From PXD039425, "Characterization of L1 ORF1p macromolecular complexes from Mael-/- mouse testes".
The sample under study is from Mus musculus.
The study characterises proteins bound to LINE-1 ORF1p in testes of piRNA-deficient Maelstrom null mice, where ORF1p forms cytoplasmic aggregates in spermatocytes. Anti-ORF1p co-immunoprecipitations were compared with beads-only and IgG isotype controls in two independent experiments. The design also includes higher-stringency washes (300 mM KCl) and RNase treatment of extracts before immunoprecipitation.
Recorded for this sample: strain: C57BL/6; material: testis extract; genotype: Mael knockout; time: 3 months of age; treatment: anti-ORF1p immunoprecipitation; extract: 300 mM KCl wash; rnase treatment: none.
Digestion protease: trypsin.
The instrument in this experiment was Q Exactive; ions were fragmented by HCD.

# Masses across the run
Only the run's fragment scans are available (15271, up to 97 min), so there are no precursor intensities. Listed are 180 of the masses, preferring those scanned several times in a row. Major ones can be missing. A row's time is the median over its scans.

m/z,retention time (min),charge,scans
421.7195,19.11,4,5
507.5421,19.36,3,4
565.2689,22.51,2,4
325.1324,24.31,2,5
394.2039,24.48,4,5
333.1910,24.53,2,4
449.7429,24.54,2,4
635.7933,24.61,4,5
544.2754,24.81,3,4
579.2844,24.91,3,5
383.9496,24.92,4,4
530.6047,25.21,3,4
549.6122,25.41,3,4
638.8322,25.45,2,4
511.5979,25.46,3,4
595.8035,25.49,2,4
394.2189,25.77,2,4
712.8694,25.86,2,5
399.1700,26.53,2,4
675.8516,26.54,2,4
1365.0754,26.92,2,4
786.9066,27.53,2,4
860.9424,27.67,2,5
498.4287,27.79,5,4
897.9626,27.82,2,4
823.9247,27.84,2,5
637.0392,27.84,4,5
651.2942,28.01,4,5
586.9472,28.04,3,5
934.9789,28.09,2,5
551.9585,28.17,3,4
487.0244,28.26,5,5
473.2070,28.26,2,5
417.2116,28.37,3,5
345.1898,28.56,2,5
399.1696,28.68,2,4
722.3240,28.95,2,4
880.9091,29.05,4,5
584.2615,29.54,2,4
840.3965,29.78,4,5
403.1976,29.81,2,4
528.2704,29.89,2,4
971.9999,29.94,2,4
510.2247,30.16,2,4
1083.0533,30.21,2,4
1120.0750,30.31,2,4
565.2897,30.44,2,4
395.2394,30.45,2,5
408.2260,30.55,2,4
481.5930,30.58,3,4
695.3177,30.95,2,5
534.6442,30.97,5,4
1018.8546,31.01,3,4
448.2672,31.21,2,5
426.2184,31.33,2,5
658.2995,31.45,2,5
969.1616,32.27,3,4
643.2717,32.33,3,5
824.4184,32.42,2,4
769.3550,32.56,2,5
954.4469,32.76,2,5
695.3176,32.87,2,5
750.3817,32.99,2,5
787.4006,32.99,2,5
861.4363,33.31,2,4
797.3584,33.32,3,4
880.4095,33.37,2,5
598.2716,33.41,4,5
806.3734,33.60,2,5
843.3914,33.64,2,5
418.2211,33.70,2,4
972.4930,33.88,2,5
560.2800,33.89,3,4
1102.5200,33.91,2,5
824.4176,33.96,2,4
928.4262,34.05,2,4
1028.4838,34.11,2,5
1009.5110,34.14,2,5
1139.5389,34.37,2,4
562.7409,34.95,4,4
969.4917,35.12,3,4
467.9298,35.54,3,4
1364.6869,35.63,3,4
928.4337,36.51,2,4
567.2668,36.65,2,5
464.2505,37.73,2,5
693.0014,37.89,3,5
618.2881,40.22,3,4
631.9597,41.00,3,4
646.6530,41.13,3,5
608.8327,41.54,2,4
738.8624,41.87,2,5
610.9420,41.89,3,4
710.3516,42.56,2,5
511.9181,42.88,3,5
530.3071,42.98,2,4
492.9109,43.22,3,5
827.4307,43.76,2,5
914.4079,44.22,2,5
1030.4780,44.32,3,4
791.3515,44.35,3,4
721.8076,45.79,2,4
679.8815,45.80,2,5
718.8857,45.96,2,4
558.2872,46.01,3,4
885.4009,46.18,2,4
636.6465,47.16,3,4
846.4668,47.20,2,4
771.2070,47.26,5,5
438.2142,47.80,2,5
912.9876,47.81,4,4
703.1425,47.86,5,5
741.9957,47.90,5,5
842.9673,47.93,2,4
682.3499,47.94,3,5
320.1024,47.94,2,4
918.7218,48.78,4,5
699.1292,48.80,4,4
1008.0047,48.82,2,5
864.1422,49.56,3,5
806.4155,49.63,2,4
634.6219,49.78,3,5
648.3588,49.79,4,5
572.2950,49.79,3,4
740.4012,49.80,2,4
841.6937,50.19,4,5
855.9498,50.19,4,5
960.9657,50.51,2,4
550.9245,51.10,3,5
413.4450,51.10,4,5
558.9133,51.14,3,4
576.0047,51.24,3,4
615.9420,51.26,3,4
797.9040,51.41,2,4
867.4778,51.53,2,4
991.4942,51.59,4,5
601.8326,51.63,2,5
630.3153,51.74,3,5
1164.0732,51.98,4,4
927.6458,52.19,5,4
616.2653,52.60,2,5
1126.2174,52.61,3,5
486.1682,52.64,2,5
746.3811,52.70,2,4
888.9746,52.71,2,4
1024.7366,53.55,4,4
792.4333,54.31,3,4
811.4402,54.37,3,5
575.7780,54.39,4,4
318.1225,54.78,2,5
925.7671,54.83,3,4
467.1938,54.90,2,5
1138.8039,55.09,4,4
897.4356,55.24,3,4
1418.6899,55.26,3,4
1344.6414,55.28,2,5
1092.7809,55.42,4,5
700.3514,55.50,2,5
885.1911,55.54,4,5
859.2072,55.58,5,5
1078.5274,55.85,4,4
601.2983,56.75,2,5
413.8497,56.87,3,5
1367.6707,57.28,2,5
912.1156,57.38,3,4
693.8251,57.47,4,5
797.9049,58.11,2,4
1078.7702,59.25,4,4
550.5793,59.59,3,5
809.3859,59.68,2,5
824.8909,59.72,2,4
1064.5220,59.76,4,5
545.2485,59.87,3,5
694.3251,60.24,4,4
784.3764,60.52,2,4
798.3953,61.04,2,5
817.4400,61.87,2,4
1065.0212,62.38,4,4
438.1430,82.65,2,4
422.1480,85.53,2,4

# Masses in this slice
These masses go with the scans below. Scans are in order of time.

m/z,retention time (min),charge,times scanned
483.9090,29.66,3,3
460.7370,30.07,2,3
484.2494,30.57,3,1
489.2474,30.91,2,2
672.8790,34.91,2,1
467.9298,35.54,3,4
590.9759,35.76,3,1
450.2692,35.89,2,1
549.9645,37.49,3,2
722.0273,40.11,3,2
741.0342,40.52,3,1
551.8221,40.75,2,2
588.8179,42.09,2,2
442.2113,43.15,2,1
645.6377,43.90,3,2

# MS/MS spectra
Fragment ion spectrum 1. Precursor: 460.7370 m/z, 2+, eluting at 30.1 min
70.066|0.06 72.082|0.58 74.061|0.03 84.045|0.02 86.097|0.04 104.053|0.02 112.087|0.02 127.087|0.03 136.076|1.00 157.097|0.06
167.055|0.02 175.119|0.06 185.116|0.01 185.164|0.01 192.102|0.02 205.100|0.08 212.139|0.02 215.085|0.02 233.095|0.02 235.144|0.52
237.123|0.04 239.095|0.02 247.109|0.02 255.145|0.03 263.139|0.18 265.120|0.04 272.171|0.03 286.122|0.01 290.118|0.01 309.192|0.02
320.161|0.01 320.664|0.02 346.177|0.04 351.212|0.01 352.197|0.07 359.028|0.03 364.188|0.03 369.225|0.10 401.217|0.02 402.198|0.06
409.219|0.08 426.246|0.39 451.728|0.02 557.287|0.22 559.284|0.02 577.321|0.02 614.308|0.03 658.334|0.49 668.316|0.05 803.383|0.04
Assignments: 136.076 is Y immonium | 72.082 is V immonium | 235.144 is a2 | 658.334 is y6 | 426.246 is y4 | 557.287 is y5 | 263.139 is b2 | 369.225 is y3 | 409.219 is y4-NH3 | 205.100 is int. TM-CO | 352.197 is y3-NH3 | 402.198 is y7-H2O++ | 70.066 is P immonium | 175.119 is y1 | 346.177 is b3-H2O | 265.120 is int. YT | 237.123 is int. YT-CO | 803.383 is y7-H2O | 364.188 is b3 | 74.061 is T immonium | 255.145 is y2-NH3 | 272.171 is y2 | 104.053 is M immonium | 215.085 is int. TM-H2O | 320.664 is y6-H2O++ | 247.109 is int. YT-H2O | 233.095 is int. TM | 451.728 is prec-H2O++ | 112.087 is R-NH3 immonium | 290.118 is int. TMG | 351.212 is y3-H2O | 286.122 is int. MGP
Rank 1: VYTMGPPR
Probability: 0.99
Other candidates: none in contention

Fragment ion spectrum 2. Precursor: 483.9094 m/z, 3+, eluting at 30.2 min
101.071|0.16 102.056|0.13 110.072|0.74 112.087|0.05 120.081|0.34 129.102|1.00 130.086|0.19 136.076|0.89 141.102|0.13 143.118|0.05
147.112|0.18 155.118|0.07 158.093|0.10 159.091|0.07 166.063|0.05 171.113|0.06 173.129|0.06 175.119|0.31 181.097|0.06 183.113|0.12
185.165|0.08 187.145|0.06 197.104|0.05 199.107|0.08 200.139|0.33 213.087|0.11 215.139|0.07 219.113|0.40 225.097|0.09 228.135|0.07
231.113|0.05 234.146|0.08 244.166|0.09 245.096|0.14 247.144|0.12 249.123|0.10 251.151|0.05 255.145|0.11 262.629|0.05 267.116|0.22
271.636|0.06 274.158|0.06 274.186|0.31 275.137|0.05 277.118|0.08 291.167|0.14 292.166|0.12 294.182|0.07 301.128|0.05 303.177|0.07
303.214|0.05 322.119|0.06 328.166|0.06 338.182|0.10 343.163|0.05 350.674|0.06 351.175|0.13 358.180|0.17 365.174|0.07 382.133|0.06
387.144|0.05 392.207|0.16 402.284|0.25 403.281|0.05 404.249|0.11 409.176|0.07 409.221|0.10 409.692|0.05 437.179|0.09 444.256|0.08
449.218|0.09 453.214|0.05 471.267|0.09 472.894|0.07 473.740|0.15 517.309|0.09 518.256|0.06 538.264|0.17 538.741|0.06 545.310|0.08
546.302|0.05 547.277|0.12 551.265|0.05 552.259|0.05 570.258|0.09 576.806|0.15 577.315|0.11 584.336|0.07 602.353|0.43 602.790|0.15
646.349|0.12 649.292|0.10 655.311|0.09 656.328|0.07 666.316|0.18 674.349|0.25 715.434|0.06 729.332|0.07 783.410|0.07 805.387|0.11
Assignments: 129.102 is y1-H2O | 136.076 is Y immonium | 110.072 is H immonium | 120.081 is F immonium | 200.139 is a2 | 402.284 is y3 | 130.086 is y1-NH3 | 147.112 is y1 | 538.264 is y8-H2O++ | 392.207 is y6++ | 602.790 is y9-H2O++ | 473.740 is y7++ | 102.056 is E immonium | 646.349 is y5 | 547.277 is y8++ | 649.292 is b5-H2O | 517.309 is y4 | 783.410 is y6 | 228.135 is b2 | 382.133 is int. HED | 112.087 is R-NH3 immonium | 303.214 is y2
Rank 1: NLEFYHEDVRK
Probability: 0.99
Other candidates: none in contention

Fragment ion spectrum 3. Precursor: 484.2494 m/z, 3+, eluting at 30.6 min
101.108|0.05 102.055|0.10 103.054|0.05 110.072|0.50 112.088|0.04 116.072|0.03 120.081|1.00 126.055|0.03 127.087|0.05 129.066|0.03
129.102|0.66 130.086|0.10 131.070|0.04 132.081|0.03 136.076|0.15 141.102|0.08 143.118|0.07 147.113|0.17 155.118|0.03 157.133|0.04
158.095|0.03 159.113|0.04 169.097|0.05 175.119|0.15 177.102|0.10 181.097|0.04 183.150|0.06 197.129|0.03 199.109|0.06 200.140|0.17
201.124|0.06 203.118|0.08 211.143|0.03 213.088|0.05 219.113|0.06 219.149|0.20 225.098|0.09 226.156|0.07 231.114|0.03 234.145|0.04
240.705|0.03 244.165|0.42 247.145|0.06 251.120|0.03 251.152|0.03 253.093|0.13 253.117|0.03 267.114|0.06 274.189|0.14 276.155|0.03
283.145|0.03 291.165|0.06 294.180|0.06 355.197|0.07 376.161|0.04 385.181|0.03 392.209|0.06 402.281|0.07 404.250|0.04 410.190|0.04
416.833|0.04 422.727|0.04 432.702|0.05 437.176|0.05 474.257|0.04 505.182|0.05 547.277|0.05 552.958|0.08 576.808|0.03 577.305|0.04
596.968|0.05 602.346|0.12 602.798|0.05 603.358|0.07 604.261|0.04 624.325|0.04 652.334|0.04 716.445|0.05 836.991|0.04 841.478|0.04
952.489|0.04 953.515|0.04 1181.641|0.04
Assignments: 120.081 is F immonium | 129.102 is y1-H2O | 110.072 is H immonium | 244.165 is y2 | 219.149 is a2 | 147.113 is y1 | 102.055 is E immonium | 130.086 is y1-NH3 | 226.156 is y2-H2O | 355.197 is y3-H2O | 247.145 is b2 | 505.182 is int. DHHD | 101.108 is K immonium | 432.702 is b7++ | 602.798 is y10++ | 474.257 is y4 | 376.161 is b6++ | 652.334 is y11++
Rank 1: FVDHHDLLTEPK
Probability: 0.99
Other candidates: none in contention

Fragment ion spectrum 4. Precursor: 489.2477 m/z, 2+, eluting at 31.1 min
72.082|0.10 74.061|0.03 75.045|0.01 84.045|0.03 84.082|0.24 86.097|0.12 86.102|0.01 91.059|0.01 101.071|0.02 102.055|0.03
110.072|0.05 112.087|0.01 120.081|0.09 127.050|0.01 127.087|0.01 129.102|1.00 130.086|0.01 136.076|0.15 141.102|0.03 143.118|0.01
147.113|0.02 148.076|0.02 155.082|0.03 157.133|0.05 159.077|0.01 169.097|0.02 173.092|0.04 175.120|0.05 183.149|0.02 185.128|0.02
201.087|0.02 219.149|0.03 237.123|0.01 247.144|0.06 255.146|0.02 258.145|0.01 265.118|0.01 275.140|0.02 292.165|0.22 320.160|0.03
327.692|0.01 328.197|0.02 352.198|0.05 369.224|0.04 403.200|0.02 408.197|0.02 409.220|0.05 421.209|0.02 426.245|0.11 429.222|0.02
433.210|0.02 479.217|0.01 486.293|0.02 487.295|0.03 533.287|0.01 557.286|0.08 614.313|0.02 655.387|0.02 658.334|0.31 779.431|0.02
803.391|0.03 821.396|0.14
Against scan 1, the neutral mass is about 57.02 Da heavier. Shared peaks include that scan's y1, y3, y4, y5 and y6. Moved by the same mass: scan 1's b2 to 320.160, b3 to 421.209.
Assignments: 129.102 is a1 | 658.334 is y6 | 292.165 is a2 | 136.076 is Y immonium | 821.396 is y7 | 426.245 is y4 | 72.082 is V immonium | 557.286 is y5 | 352.198 is y3-NH3 | 175.120 is y1 | 409.220 is y4-NH3 | 369.224 is y3 | 155.082 is int. GP | 74.061 is T immonium | 320.160 is b2 | 255.146 is y2-NH3 | 403.200 is b3-H2O | 421.209 is b3 | 265.118 is int. YT | 112.087 is R-NH3 immonium | 127.087 is int. GP-CO | 237.123 is int. YT-CO
Rank 1: (cam)-VYTMGPPR
Probability: 0.90
Other candidates: none in contention

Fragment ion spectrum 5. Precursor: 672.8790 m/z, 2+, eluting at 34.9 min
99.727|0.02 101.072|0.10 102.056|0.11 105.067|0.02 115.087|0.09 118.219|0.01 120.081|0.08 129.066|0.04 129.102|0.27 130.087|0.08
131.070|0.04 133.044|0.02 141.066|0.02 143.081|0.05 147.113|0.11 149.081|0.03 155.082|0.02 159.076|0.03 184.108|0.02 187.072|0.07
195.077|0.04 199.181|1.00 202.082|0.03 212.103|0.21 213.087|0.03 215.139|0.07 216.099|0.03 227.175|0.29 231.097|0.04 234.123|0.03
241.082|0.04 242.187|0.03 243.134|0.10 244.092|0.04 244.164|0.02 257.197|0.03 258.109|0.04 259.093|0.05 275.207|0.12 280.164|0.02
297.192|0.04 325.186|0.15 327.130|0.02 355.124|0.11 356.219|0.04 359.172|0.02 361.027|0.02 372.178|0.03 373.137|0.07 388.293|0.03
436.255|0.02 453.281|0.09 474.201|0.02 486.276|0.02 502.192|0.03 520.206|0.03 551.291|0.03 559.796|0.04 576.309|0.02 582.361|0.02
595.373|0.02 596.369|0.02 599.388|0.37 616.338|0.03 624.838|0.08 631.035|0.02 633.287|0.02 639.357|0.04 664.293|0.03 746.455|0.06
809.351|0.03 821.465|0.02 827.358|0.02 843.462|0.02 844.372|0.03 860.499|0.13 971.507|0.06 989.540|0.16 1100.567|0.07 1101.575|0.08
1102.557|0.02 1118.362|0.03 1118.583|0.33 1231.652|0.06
Assignments: 199.181 is a2 | 599.388 is y5 | 1118.583 is y9 | 227.175 is b2 | 129.102 is y1-H2O | 212.103 is int. PN | 989.540 is y8 | 325.186 is int. PNI | 860.499 is y7 | 275.207 is y2 | 102.056 is E immonium | 355.124 is int. EEN-H2O | 147.113 is y1 | 243.134 is int. IE | 453.281 is int. PNIK | 1101.575 is y9-H2O isotope | 120.081 is F immonium | 130.087 is y1-NH3 | 373.137 is int. EEN | 215.139 is int. IE-CO | 1100.567 is y9-H2O | 746.455 is y6 | 259.093 is int. EE | 241.082 is int. EE-H2O | 244.092 is int. EN | 356.219 is b3 | 231.097 is int. EE-CO | 559.796 is y9++ | 372.178 is int. IEE | 616.338 is y10++ | 257.197 is y2-H2O | 388.293 is y3 | 242.187 is int. IK | 216.099 is int. EN-CO | 520.206 is int. EENF | 582.361 is y5-NH3 | 359.172 is int. NFP | 184.108 is int. PN-CO
Rank 1: IIEENFPNIKK
Probability: 0.50
Other candidates: IIEENFPNLKK, probability 0.50
Leucine and isoleucine cannot be told apart here.

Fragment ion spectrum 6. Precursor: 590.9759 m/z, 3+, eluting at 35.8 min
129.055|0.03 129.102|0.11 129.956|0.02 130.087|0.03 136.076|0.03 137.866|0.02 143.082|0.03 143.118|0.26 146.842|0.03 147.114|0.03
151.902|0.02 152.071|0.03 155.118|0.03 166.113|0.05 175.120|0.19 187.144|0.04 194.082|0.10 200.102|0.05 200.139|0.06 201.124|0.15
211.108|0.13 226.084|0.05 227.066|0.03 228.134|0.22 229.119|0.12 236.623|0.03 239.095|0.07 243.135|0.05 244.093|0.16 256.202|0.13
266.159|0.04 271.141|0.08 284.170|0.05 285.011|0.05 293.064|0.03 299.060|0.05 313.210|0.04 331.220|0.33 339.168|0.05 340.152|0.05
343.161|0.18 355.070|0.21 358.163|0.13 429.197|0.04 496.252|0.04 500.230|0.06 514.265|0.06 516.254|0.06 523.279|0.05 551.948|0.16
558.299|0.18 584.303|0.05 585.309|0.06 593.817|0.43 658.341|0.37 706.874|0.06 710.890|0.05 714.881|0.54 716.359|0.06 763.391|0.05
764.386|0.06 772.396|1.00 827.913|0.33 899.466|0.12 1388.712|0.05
Assignments: 772.396 is y14++ | 714.881 is y13++ | 593.817 is y11++ | 658.341 is y12++ | 827.913 is y15-NH3++ | 331.220 is y2 | 228.134 is b2 | 175.120 is y1 | 343.161 is b3 | 558.299 is y10++ | 244.093 is int. QD | 201.124 is int. DL-CO | 358.163 is int. DLE | 211.108 is b2-NH3 | 899.466 is y8-NH3 | 229.119 is int. DL | 271.141 is int. AAQ | 516.254 is y4-NH3 | 200.139 is a2 | 514.265 is y9-NH3++ | 243.135 is int. LE | 340.152 is int. DLE-H2O | 166.113 is y2++ | 200.102 is int. AQ | 763.391 is y14-H2O++ | 313.210 is y2-H2O | 429.197 is int. DLEA | 143.082 is int. AA
Rank 1: VQDLEAAQALAQSDRR
Probability: 0.90
Other candidates: none in contention

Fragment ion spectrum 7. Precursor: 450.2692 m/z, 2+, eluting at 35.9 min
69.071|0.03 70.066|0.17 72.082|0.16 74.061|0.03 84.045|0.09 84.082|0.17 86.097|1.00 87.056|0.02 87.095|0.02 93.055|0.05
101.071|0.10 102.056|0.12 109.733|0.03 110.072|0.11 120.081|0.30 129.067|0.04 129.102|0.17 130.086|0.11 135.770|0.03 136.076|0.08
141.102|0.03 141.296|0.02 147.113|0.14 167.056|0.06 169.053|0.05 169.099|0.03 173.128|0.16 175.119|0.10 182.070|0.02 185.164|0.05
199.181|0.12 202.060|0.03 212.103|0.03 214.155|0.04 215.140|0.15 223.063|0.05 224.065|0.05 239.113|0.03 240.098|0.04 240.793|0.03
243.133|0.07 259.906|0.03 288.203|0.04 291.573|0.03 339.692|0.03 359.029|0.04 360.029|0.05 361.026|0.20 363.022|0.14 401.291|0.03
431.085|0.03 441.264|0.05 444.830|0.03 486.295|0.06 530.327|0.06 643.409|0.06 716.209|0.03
Assignments: 86.097 is L/I immonium | 102.056 is E immonium | 175.119 is y1 | 101.071 is a1 | 84.045 is E-H2O immonium | 530.327 is y4 | 643.409 is y5 | 441.264 is prec-H2O++ | 240.098 is b2-NH3 | 288.203 is y2 | 239.113 is b2-H2O | 401.291 is y3
Rank 1: QQLELIR
Probability: 0.80
Other candidates: another sequence or form, probability 0.20

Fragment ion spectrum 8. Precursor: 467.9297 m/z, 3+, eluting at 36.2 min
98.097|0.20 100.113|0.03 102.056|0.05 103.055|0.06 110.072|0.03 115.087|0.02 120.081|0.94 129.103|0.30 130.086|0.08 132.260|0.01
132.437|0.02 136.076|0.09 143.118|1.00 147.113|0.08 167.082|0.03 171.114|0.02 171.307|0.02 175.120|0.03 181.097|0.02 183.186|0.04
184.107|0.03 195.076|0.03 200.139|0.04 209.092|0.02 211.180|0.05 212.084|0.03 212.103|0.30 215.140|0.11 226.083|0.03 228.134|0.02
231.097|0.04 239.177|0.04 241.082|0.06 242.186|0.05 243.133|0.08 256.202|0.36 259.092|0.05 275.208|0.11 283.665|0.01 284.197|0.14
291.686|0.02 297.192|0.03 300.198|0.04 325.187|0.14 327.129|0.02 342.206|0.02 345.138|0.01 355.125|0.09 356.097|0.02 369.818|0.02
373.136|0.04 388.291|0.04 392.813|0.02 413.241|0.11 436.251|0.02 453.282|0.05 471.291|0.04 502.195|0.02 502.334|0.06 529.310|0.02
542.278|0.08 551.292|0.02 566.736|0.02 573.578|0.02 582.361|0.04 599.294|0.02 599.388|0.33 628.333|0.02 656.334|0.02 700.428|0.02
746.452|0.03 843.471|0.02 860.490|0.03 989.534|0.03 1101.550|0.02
Assignments: 143.118 is a1 | 120.081 is F immonium | 256.202 is a2 | 599.388 is y5 | 129.103 is y1-H2O | 212.103 is int. PN | 284.197 is b2 | 325.187 is int. PNI | 215.140 is int. IE-CO | 413.241 is b3 | 275.208 is y2 | 355.125 is int. EEN-H2O | 542.278 is b4 | 147.113 is y1 | 243.133 is int. IE | 130.086 is y1-NH3 | 241.082 is int. EE-H2O | 502.334 is y4 | 102.056 is E immonium | 453.282 is int. PNIK | 259.092 is int. EE | 242.186 is int. IK | 300.198 is y5++ | 231.097 is int. EE-CO | 373.136 is int. EEN | 200.139 is int. NI-CO | 388.291 is y3 | 582.361 is y5-NH3 | 989.534 is y8 | 746.452 is y6 | 184.107 is int. PN-CO | 860.490 is y7 | 228.134 is int. NI | 843.471 is y7-NH3 | 656.334 is b5 | 551.292 is y9-NH3++ | 628.333 is b10++ | 291.686 is y5-NH3++ | 171.114 is b1 | 1101.550 is y9-NH3
Rank 1: (cam)-IIEENFPNIKK
Probability: 0.70
Other candidates: (cam)-IIEENFPNLKK, probability 0.15
Leucine and isoleucine cannot be told apart here.

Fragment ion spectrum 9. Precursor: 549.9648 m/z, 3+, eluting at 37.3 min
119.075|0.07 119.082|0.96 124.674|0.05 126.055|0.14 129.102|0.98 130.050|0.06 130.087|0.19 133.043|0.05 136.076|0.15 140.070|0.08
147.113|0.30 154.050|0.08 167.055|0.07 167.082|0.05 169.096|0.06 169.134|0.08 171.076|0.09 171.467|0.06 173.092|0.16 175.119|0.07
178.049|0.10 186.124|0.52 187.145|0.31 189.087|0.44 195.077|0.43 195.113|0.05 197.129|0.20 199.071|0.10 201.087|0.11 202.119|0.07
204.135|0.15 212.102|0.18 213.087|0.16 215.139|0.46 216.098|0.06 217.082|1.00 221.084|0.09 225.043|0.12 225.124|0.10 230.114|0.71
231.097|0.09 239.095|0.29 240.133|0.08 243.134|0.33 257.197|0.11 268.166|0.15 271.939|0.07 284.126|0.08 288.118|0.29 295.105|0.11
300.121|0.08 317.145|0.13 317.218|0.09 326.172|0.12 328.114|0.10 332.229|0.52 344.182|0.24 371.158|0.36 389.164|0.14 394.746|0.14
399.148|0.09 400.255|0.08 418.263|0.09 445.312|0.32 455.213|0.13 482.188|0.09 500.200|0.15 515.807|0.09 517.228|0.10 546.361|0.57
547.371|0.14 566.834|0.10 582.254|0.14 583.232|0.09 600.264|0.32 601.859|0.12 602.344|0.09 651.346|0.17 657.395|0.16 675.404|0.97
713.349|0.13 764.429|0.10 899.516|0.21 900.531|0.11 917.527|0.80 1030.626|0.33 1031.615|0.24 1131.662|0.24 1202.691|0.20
Assignments: 129.102 is y1-H2O | 675.404 is y6 | 917.527 is y8 | 230.114 is b2 | 546.361 is y5 | 332.229 is y3 | 1030.626 is y9 | 600.264 is b6-H2O | 445.312 is y4 | 147.113 is y1 | 288.118 is int. SEA | 344.182 is int. TLE | 1131.662 is y10 | 899.516 is y8-H2O | 1202.691 is y11 | 130.087 is y1-NH3 | 212.102 is b2-H2O | 213.087 is b2-NH3 | 657.395 is y6-H2O | 500.200 is b5-NH3 | 389.164 is int. SEAT | 394.746 is y7++ | 713.349 is b7-H2O | 317.145 is b3 | 601.859 is y11++ | 326.172 is int. TLE-H2O | 257.197 is y2-H2O | 517.228 is b5 | 515.807 is y9++ | 400.255 is int. TLGK | 300.121 is b3-NH3 | 202.119 is a2
Rank 1: TQSEATLEIETLGKK
Probability: 0.99
Other candidates: none in contention

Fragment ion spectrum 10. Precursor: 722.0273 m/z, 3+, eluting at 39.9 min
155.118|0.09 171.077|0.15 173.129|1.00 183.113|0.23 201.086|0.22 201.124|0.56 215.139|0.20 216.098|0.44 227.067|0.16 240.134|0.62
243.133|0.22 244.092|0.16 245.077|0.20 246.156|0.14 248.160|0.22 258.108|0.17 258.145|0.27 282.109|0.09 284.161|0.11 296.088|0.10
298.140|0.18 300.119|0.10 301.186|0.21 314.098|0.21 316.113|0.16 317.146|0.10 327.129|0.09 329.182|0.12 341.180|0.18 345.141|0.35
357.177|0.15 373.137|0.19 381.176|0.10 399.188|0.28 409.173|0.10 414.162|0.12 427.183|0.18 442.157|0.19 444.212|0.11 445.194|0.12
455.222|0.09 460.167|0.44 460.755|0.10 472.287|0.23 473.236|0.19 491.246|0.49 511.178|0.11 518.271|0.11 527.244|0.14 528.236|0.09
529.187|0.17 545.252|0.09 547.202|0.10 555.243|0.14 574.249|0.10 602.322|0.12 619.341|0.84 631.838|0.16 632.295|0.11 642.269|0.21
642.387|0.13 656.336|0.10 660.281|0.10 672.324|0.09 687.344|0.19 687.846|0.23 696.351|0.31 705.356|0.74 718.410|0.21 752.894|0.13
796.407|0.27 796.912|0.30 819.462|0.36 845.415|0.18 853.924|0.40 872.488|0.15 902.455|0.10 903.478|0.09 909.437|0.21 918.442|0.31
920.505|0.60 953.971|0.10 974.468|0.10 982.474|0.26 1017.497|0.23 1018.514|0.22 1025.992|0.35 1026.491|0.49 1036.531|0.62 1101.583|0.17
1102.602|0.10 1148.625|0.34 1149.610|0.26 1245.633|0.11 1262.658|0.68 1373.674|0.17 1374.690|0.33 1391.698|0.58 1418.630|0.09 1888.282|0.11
Assignments: 173.129 is a2 | 619.341 is y5 | 1262.658 is y11 | 240.134 is b3-H2O | 920.505 is y8 | 1391.698 is y12 | 201.124 is b2 | 491.246 is y4 | 1026.491 is y19++ isotope | 216.098 is int. NT | 853.924 is y15++ | 819.462 is y7 | 345.141 is int. ENT | 1025.992 is y19++ | 1148.625 is y10 | 1374.690 is y12-NH3 | 696.351 is y12++ | 918.442 is y16++ | 796.912 is y14++ isotope | 258.145 is b3 | 796.407 is y14++ | 982.474 is y18++ | 183.113 is b2-H2O | 687.846 is y12-NH3++ | 248.160 is y2 | 1018.514 is y9-NH3 | 201.086 is int. AE | 243.133 is int. IE | 909.437 is y16-H2O++ | 642.269 is b7-H2O | 718.410 is y6 | 301.186 is a4 | 245.077 is int. ED | 215.139 is int. IE-CO | 373.137 is int. GAED | 687.344 is y12-H2O++ | 473.236 is y4-H2O | 845.415 is y15-NH3++ | 1373.674 is y12-H2O | 258.108 is int. GAE | 244.092 is int. EN | 316.113 is int. AED | 631.838 is y11++ | 227.067 is int. ED-H2O | 357.177 is int. IEN | 555.243 is b6-H2O | 752.894 is y13++ | 329.182 is b4 | 602.322 is y5-NH3 | 445.194 is int. EDSI | 444.212 is int. SIEN | 1245.633 is y11-NH3 | 518.271 is y9++ | 953.971 is y17++ | 660.281 is b7 | 460.755 is y8++ | 903.478 is y8-NH3 | 327.129 is int. ENT-H2O
Rank 1: ISGAEDSIENIDTTVKENTK
Probability: 0.99
Other candidates: none in contention

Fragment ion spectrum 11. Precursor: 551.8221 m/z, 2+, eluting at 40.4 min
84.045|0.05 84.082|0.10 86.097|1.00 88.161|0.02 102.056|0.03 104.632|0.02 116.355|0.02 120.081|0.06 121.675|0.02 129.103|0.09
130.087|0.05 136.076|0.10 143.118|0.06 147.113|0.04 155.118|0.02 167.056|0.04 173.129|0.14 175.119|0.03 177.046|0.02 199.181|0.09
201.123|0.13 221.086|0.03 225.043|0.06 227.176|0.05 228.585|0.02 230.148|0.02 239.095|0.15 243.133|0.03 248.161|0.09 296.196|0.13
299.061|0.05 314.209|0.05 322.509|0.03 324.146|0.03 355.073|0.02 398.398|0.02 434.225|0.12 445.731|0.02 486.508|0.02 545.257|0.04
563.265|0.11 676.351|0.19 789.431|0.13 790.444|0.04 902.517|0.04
Assignments: 86.097 is L/I immonium | 676.351 is y6 | 173.129 is a2 | 201.123 is b2 | 789.431 is y7 | 296.196 is b3-H2O | 434.225 is y4 | 563.265 is y5 | 84.082 is K-NH3 immonium | 199.181 is int. II-CO | 129.103 is y1-H2O | 248.161 is y2 | 130.087 is y1-NH3 | 84.045 is E-H2O immonium | 227.176 is int. II | 314.209 is b3 | 545.257 is y5-H2O | 902.517 is y8 | 147.113 is y1 | 102.056 is E immonium | 243.133 is int. IE | 230.148 is y2-H2O
Rank 1: LSIIIEGETK
Probability: 0.99
Other candidates: none in contention

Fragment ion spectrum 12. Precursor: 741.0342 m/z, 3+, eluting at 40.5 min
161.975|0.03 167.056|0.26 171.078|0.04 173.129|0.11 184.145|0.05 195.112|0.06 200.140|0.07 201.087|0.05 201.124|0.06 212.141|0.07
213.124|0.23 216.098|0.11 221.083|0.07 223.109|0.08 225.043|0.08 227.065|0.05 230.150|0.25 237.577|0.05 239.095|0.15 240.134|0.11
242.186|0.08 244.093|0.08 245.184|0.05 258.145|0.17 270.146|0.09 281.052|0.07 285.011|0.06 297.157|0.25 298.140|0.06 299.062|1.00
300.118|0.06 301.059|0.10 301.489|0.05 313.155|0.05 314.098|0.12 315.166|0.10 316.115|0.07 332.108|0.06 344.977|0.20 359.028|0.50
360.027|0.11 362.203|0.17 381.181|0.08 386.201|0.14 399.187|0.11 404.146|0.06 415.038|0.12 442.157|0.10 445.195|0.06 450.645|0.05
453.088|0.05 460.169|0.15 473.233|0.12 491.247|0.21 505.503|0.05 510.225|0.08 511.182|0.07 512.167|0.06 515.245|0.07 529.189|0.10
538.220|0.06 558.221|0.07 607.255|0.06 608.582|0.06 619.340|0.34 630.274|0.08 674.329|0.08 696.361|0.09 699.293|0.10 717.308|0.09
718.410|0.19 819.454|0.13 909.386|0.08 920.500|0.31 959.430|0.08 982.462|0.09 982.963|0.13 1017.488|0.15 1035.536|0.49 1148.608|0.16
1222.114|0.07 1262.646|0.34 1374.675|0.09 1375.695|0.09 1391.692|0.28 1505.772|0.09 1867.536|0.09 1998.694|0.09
Relative to scan 10, this peptide measures about 57.02 Da heavier. The peaks in common include that scan's y6, y7, y8, y10, y11, y12, y12++ and y18++. Moved by the same mass: scan 10's b2 to 258.145, b3 to 315.166, b4 to 386.201, b7 to 717.308.
Assignments: 1035.536 is y9 | 619.340 is y5 | 1262.646 is y11 | 920.500 is y8 | 1391.692 is y12 | 230.150 is a2 | 297.157 is b3-H2O | 491.247 is y4 | 718.410 is y6 | 258.145 is b2 | 362.203 is y3 | 1148.608 is y10 | 1017.488 is y19-NH3++ | 386.201 is b4 | 819.454 is y7 | 982.963 is y18++ isotope | 473.233 is y4-H2O | 314.098 is int. EDS-H2O | 240.134 is b2-H2O | 173.129 is int. SI-CO | 216.098 is int. NT | 699.293 is b7-H2O | 315.166 is b3 | 1374.675 is y12-NH3 | 696.361 is y12++ | 982.462 is y18++ | 717.308 is b7 | 959.430 is b9 | 244.093 is int. EN | 630.274 is b6 | 316.115 is int. AED | 515.245 is b5 | 332.108 is int. EDS | 445.195 is int. EDSI | 201.124 is int. SI | 201.087 is int. AE
Rank 1: (cam)-ISGAEDSIENIDTTVKENTK
Probability: 0.75
Other candidates: another sequence or form, probability 0.25

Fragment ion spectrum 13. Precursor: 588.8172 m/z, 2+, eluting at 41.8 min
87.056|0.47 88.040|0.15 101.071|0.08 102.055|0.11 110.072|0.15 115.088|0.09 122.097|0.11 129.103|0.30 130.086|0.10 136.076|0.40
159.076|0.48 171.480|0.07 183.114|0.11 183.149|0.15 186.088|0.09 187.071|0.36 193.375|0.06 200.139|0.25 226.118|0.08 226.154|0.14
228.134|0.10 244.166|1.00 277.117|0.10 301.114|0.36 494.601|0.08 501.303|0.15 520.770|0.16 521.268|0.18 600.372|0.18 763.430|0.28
Assignments: 244.166 is y2 | 159.076 is a2 | 87.056 is N immonium | 136.076 is Y immonium | 187.071 is b2 | 301.114 is b3 | 129.103 is y1-H2O | 763.430 is y7 | 200.139 is int. NL-CO | 600.372 is y6 | 88.040 is a1 | 501.303 is y5 | 226.154 is y2-H2O | 130.086 is y1-NH3 | 228.134 is int. NL | 186.088 is int. AN
Rank 1: DANLYVSGLPK
Probability: 0.99
Other candidates: none in contention

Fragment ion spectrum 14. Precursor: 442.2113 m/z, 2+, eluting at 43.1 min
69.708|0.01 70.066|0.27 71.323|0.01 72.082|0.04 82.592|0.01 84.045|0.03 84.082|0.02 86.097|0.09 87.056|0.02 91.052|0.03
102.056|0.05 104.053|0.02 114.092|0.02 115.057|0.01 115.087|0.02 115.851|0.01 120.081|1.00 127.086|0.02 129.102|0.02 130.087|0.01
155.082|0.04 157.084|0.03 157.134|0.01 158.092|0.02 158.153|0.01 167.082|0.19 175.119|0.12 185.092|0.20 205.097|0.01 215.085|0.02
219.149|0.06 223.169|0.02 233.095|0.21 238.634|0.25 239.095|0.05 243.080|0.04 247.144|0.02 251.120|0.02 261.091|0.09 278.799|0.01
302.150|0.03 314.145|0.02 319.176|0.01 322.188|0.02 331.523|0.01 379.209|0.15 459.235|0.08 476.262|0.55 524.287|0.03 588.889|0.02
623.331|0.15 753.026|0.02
Assignments: 120.081 is F immonium | 476.262 is y4 | 70.066 is P immonium | 238.634 is y4++ | 233.095 is a2 | 623.331 is y5 | 379.209 is y3 | 175.119 is y1 | 261.091 is b2 | 459.235 is y4-NH3 | 102.056 is a1 | 155.082 is int. PG | 243.080 is b2-H2O | 302.150 is int. FPG | 84.045 is E-H2O immonium | 158.092 is y1-NH3 | 104.053 is M immonium | 127.086 is int. PG-CO | 322.188 is y2 | 205.097 is int. GF
Rank 1: EMFPGFR
Probability: 0.99
Other candidates: none in contention

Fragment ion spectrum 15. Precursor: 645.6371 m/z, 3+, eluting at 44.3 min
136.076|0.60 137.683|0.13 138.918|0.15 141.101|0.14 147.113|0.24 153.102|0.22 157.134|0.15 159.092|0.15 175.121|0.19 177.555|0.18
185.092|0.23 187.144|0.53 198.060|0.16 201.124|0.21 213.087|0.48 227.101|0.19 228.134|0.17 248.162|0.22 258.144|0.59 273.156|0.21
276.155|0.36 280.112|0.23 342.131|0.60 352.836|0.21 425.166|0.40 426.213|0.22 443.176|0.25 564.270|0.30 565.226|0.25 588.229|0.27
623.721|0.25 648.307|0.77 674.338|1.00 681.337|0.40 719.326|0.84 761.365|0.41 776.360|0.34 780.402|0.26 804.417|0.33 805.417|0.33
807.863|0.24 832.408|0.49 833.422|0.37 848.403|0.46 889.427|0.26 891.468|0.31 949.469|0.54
Assignments: 674.338 is y6 | 848.403 is y8 | 761.365 is y7 | 681.337 is b6 | 780.402 is b7 | 443.176 is int. SPEE | 147.113 is y1 | 248.162 is y2 | 273.156 is b2
Rank 1: (cam)-SKGFGFVC(cam)FSSPEEATK
Probability: 0.40
Other candidates: SK(cam)GFGFVC(cam)FSSPEEATK, probability 0.30; another sequence or form, probability 0.30
Positional isomers that this scan does not fully resolve.

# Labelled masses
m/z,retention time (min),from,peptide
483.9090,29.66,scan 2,NLEFYHEDVRK
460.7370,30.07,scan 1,VYTMGPPR
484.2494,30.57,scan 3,FVDHHDLLTEPK
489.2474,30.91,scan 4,(cam)-VYTMGPPR
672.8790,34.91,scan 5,IIEENFPNIKK (I or L uncertain)
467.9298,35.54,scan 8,(cam)-IIEENFPNIKK (I or L uncertain)
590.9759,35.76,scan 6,VQDLEAAQALAQSDRR
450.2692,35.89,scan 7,QQLELIR (uncertain)
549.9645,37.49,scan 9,TQSEATLEIETLGKK
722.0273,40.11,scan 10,ISGAEDSIENIDTTVKENTK
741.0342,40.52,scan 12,(cam)-ISGAEDSIENIDTTVKENTK (uncertain)
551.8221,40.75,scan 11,LSIIIEGETK
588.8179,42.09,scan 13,DANLYVSGLPK
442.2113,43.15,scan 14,EMFPGFR
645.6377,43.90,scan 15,(cam)-SKGFGFVC(cam)FSSPEEATK (only a guess)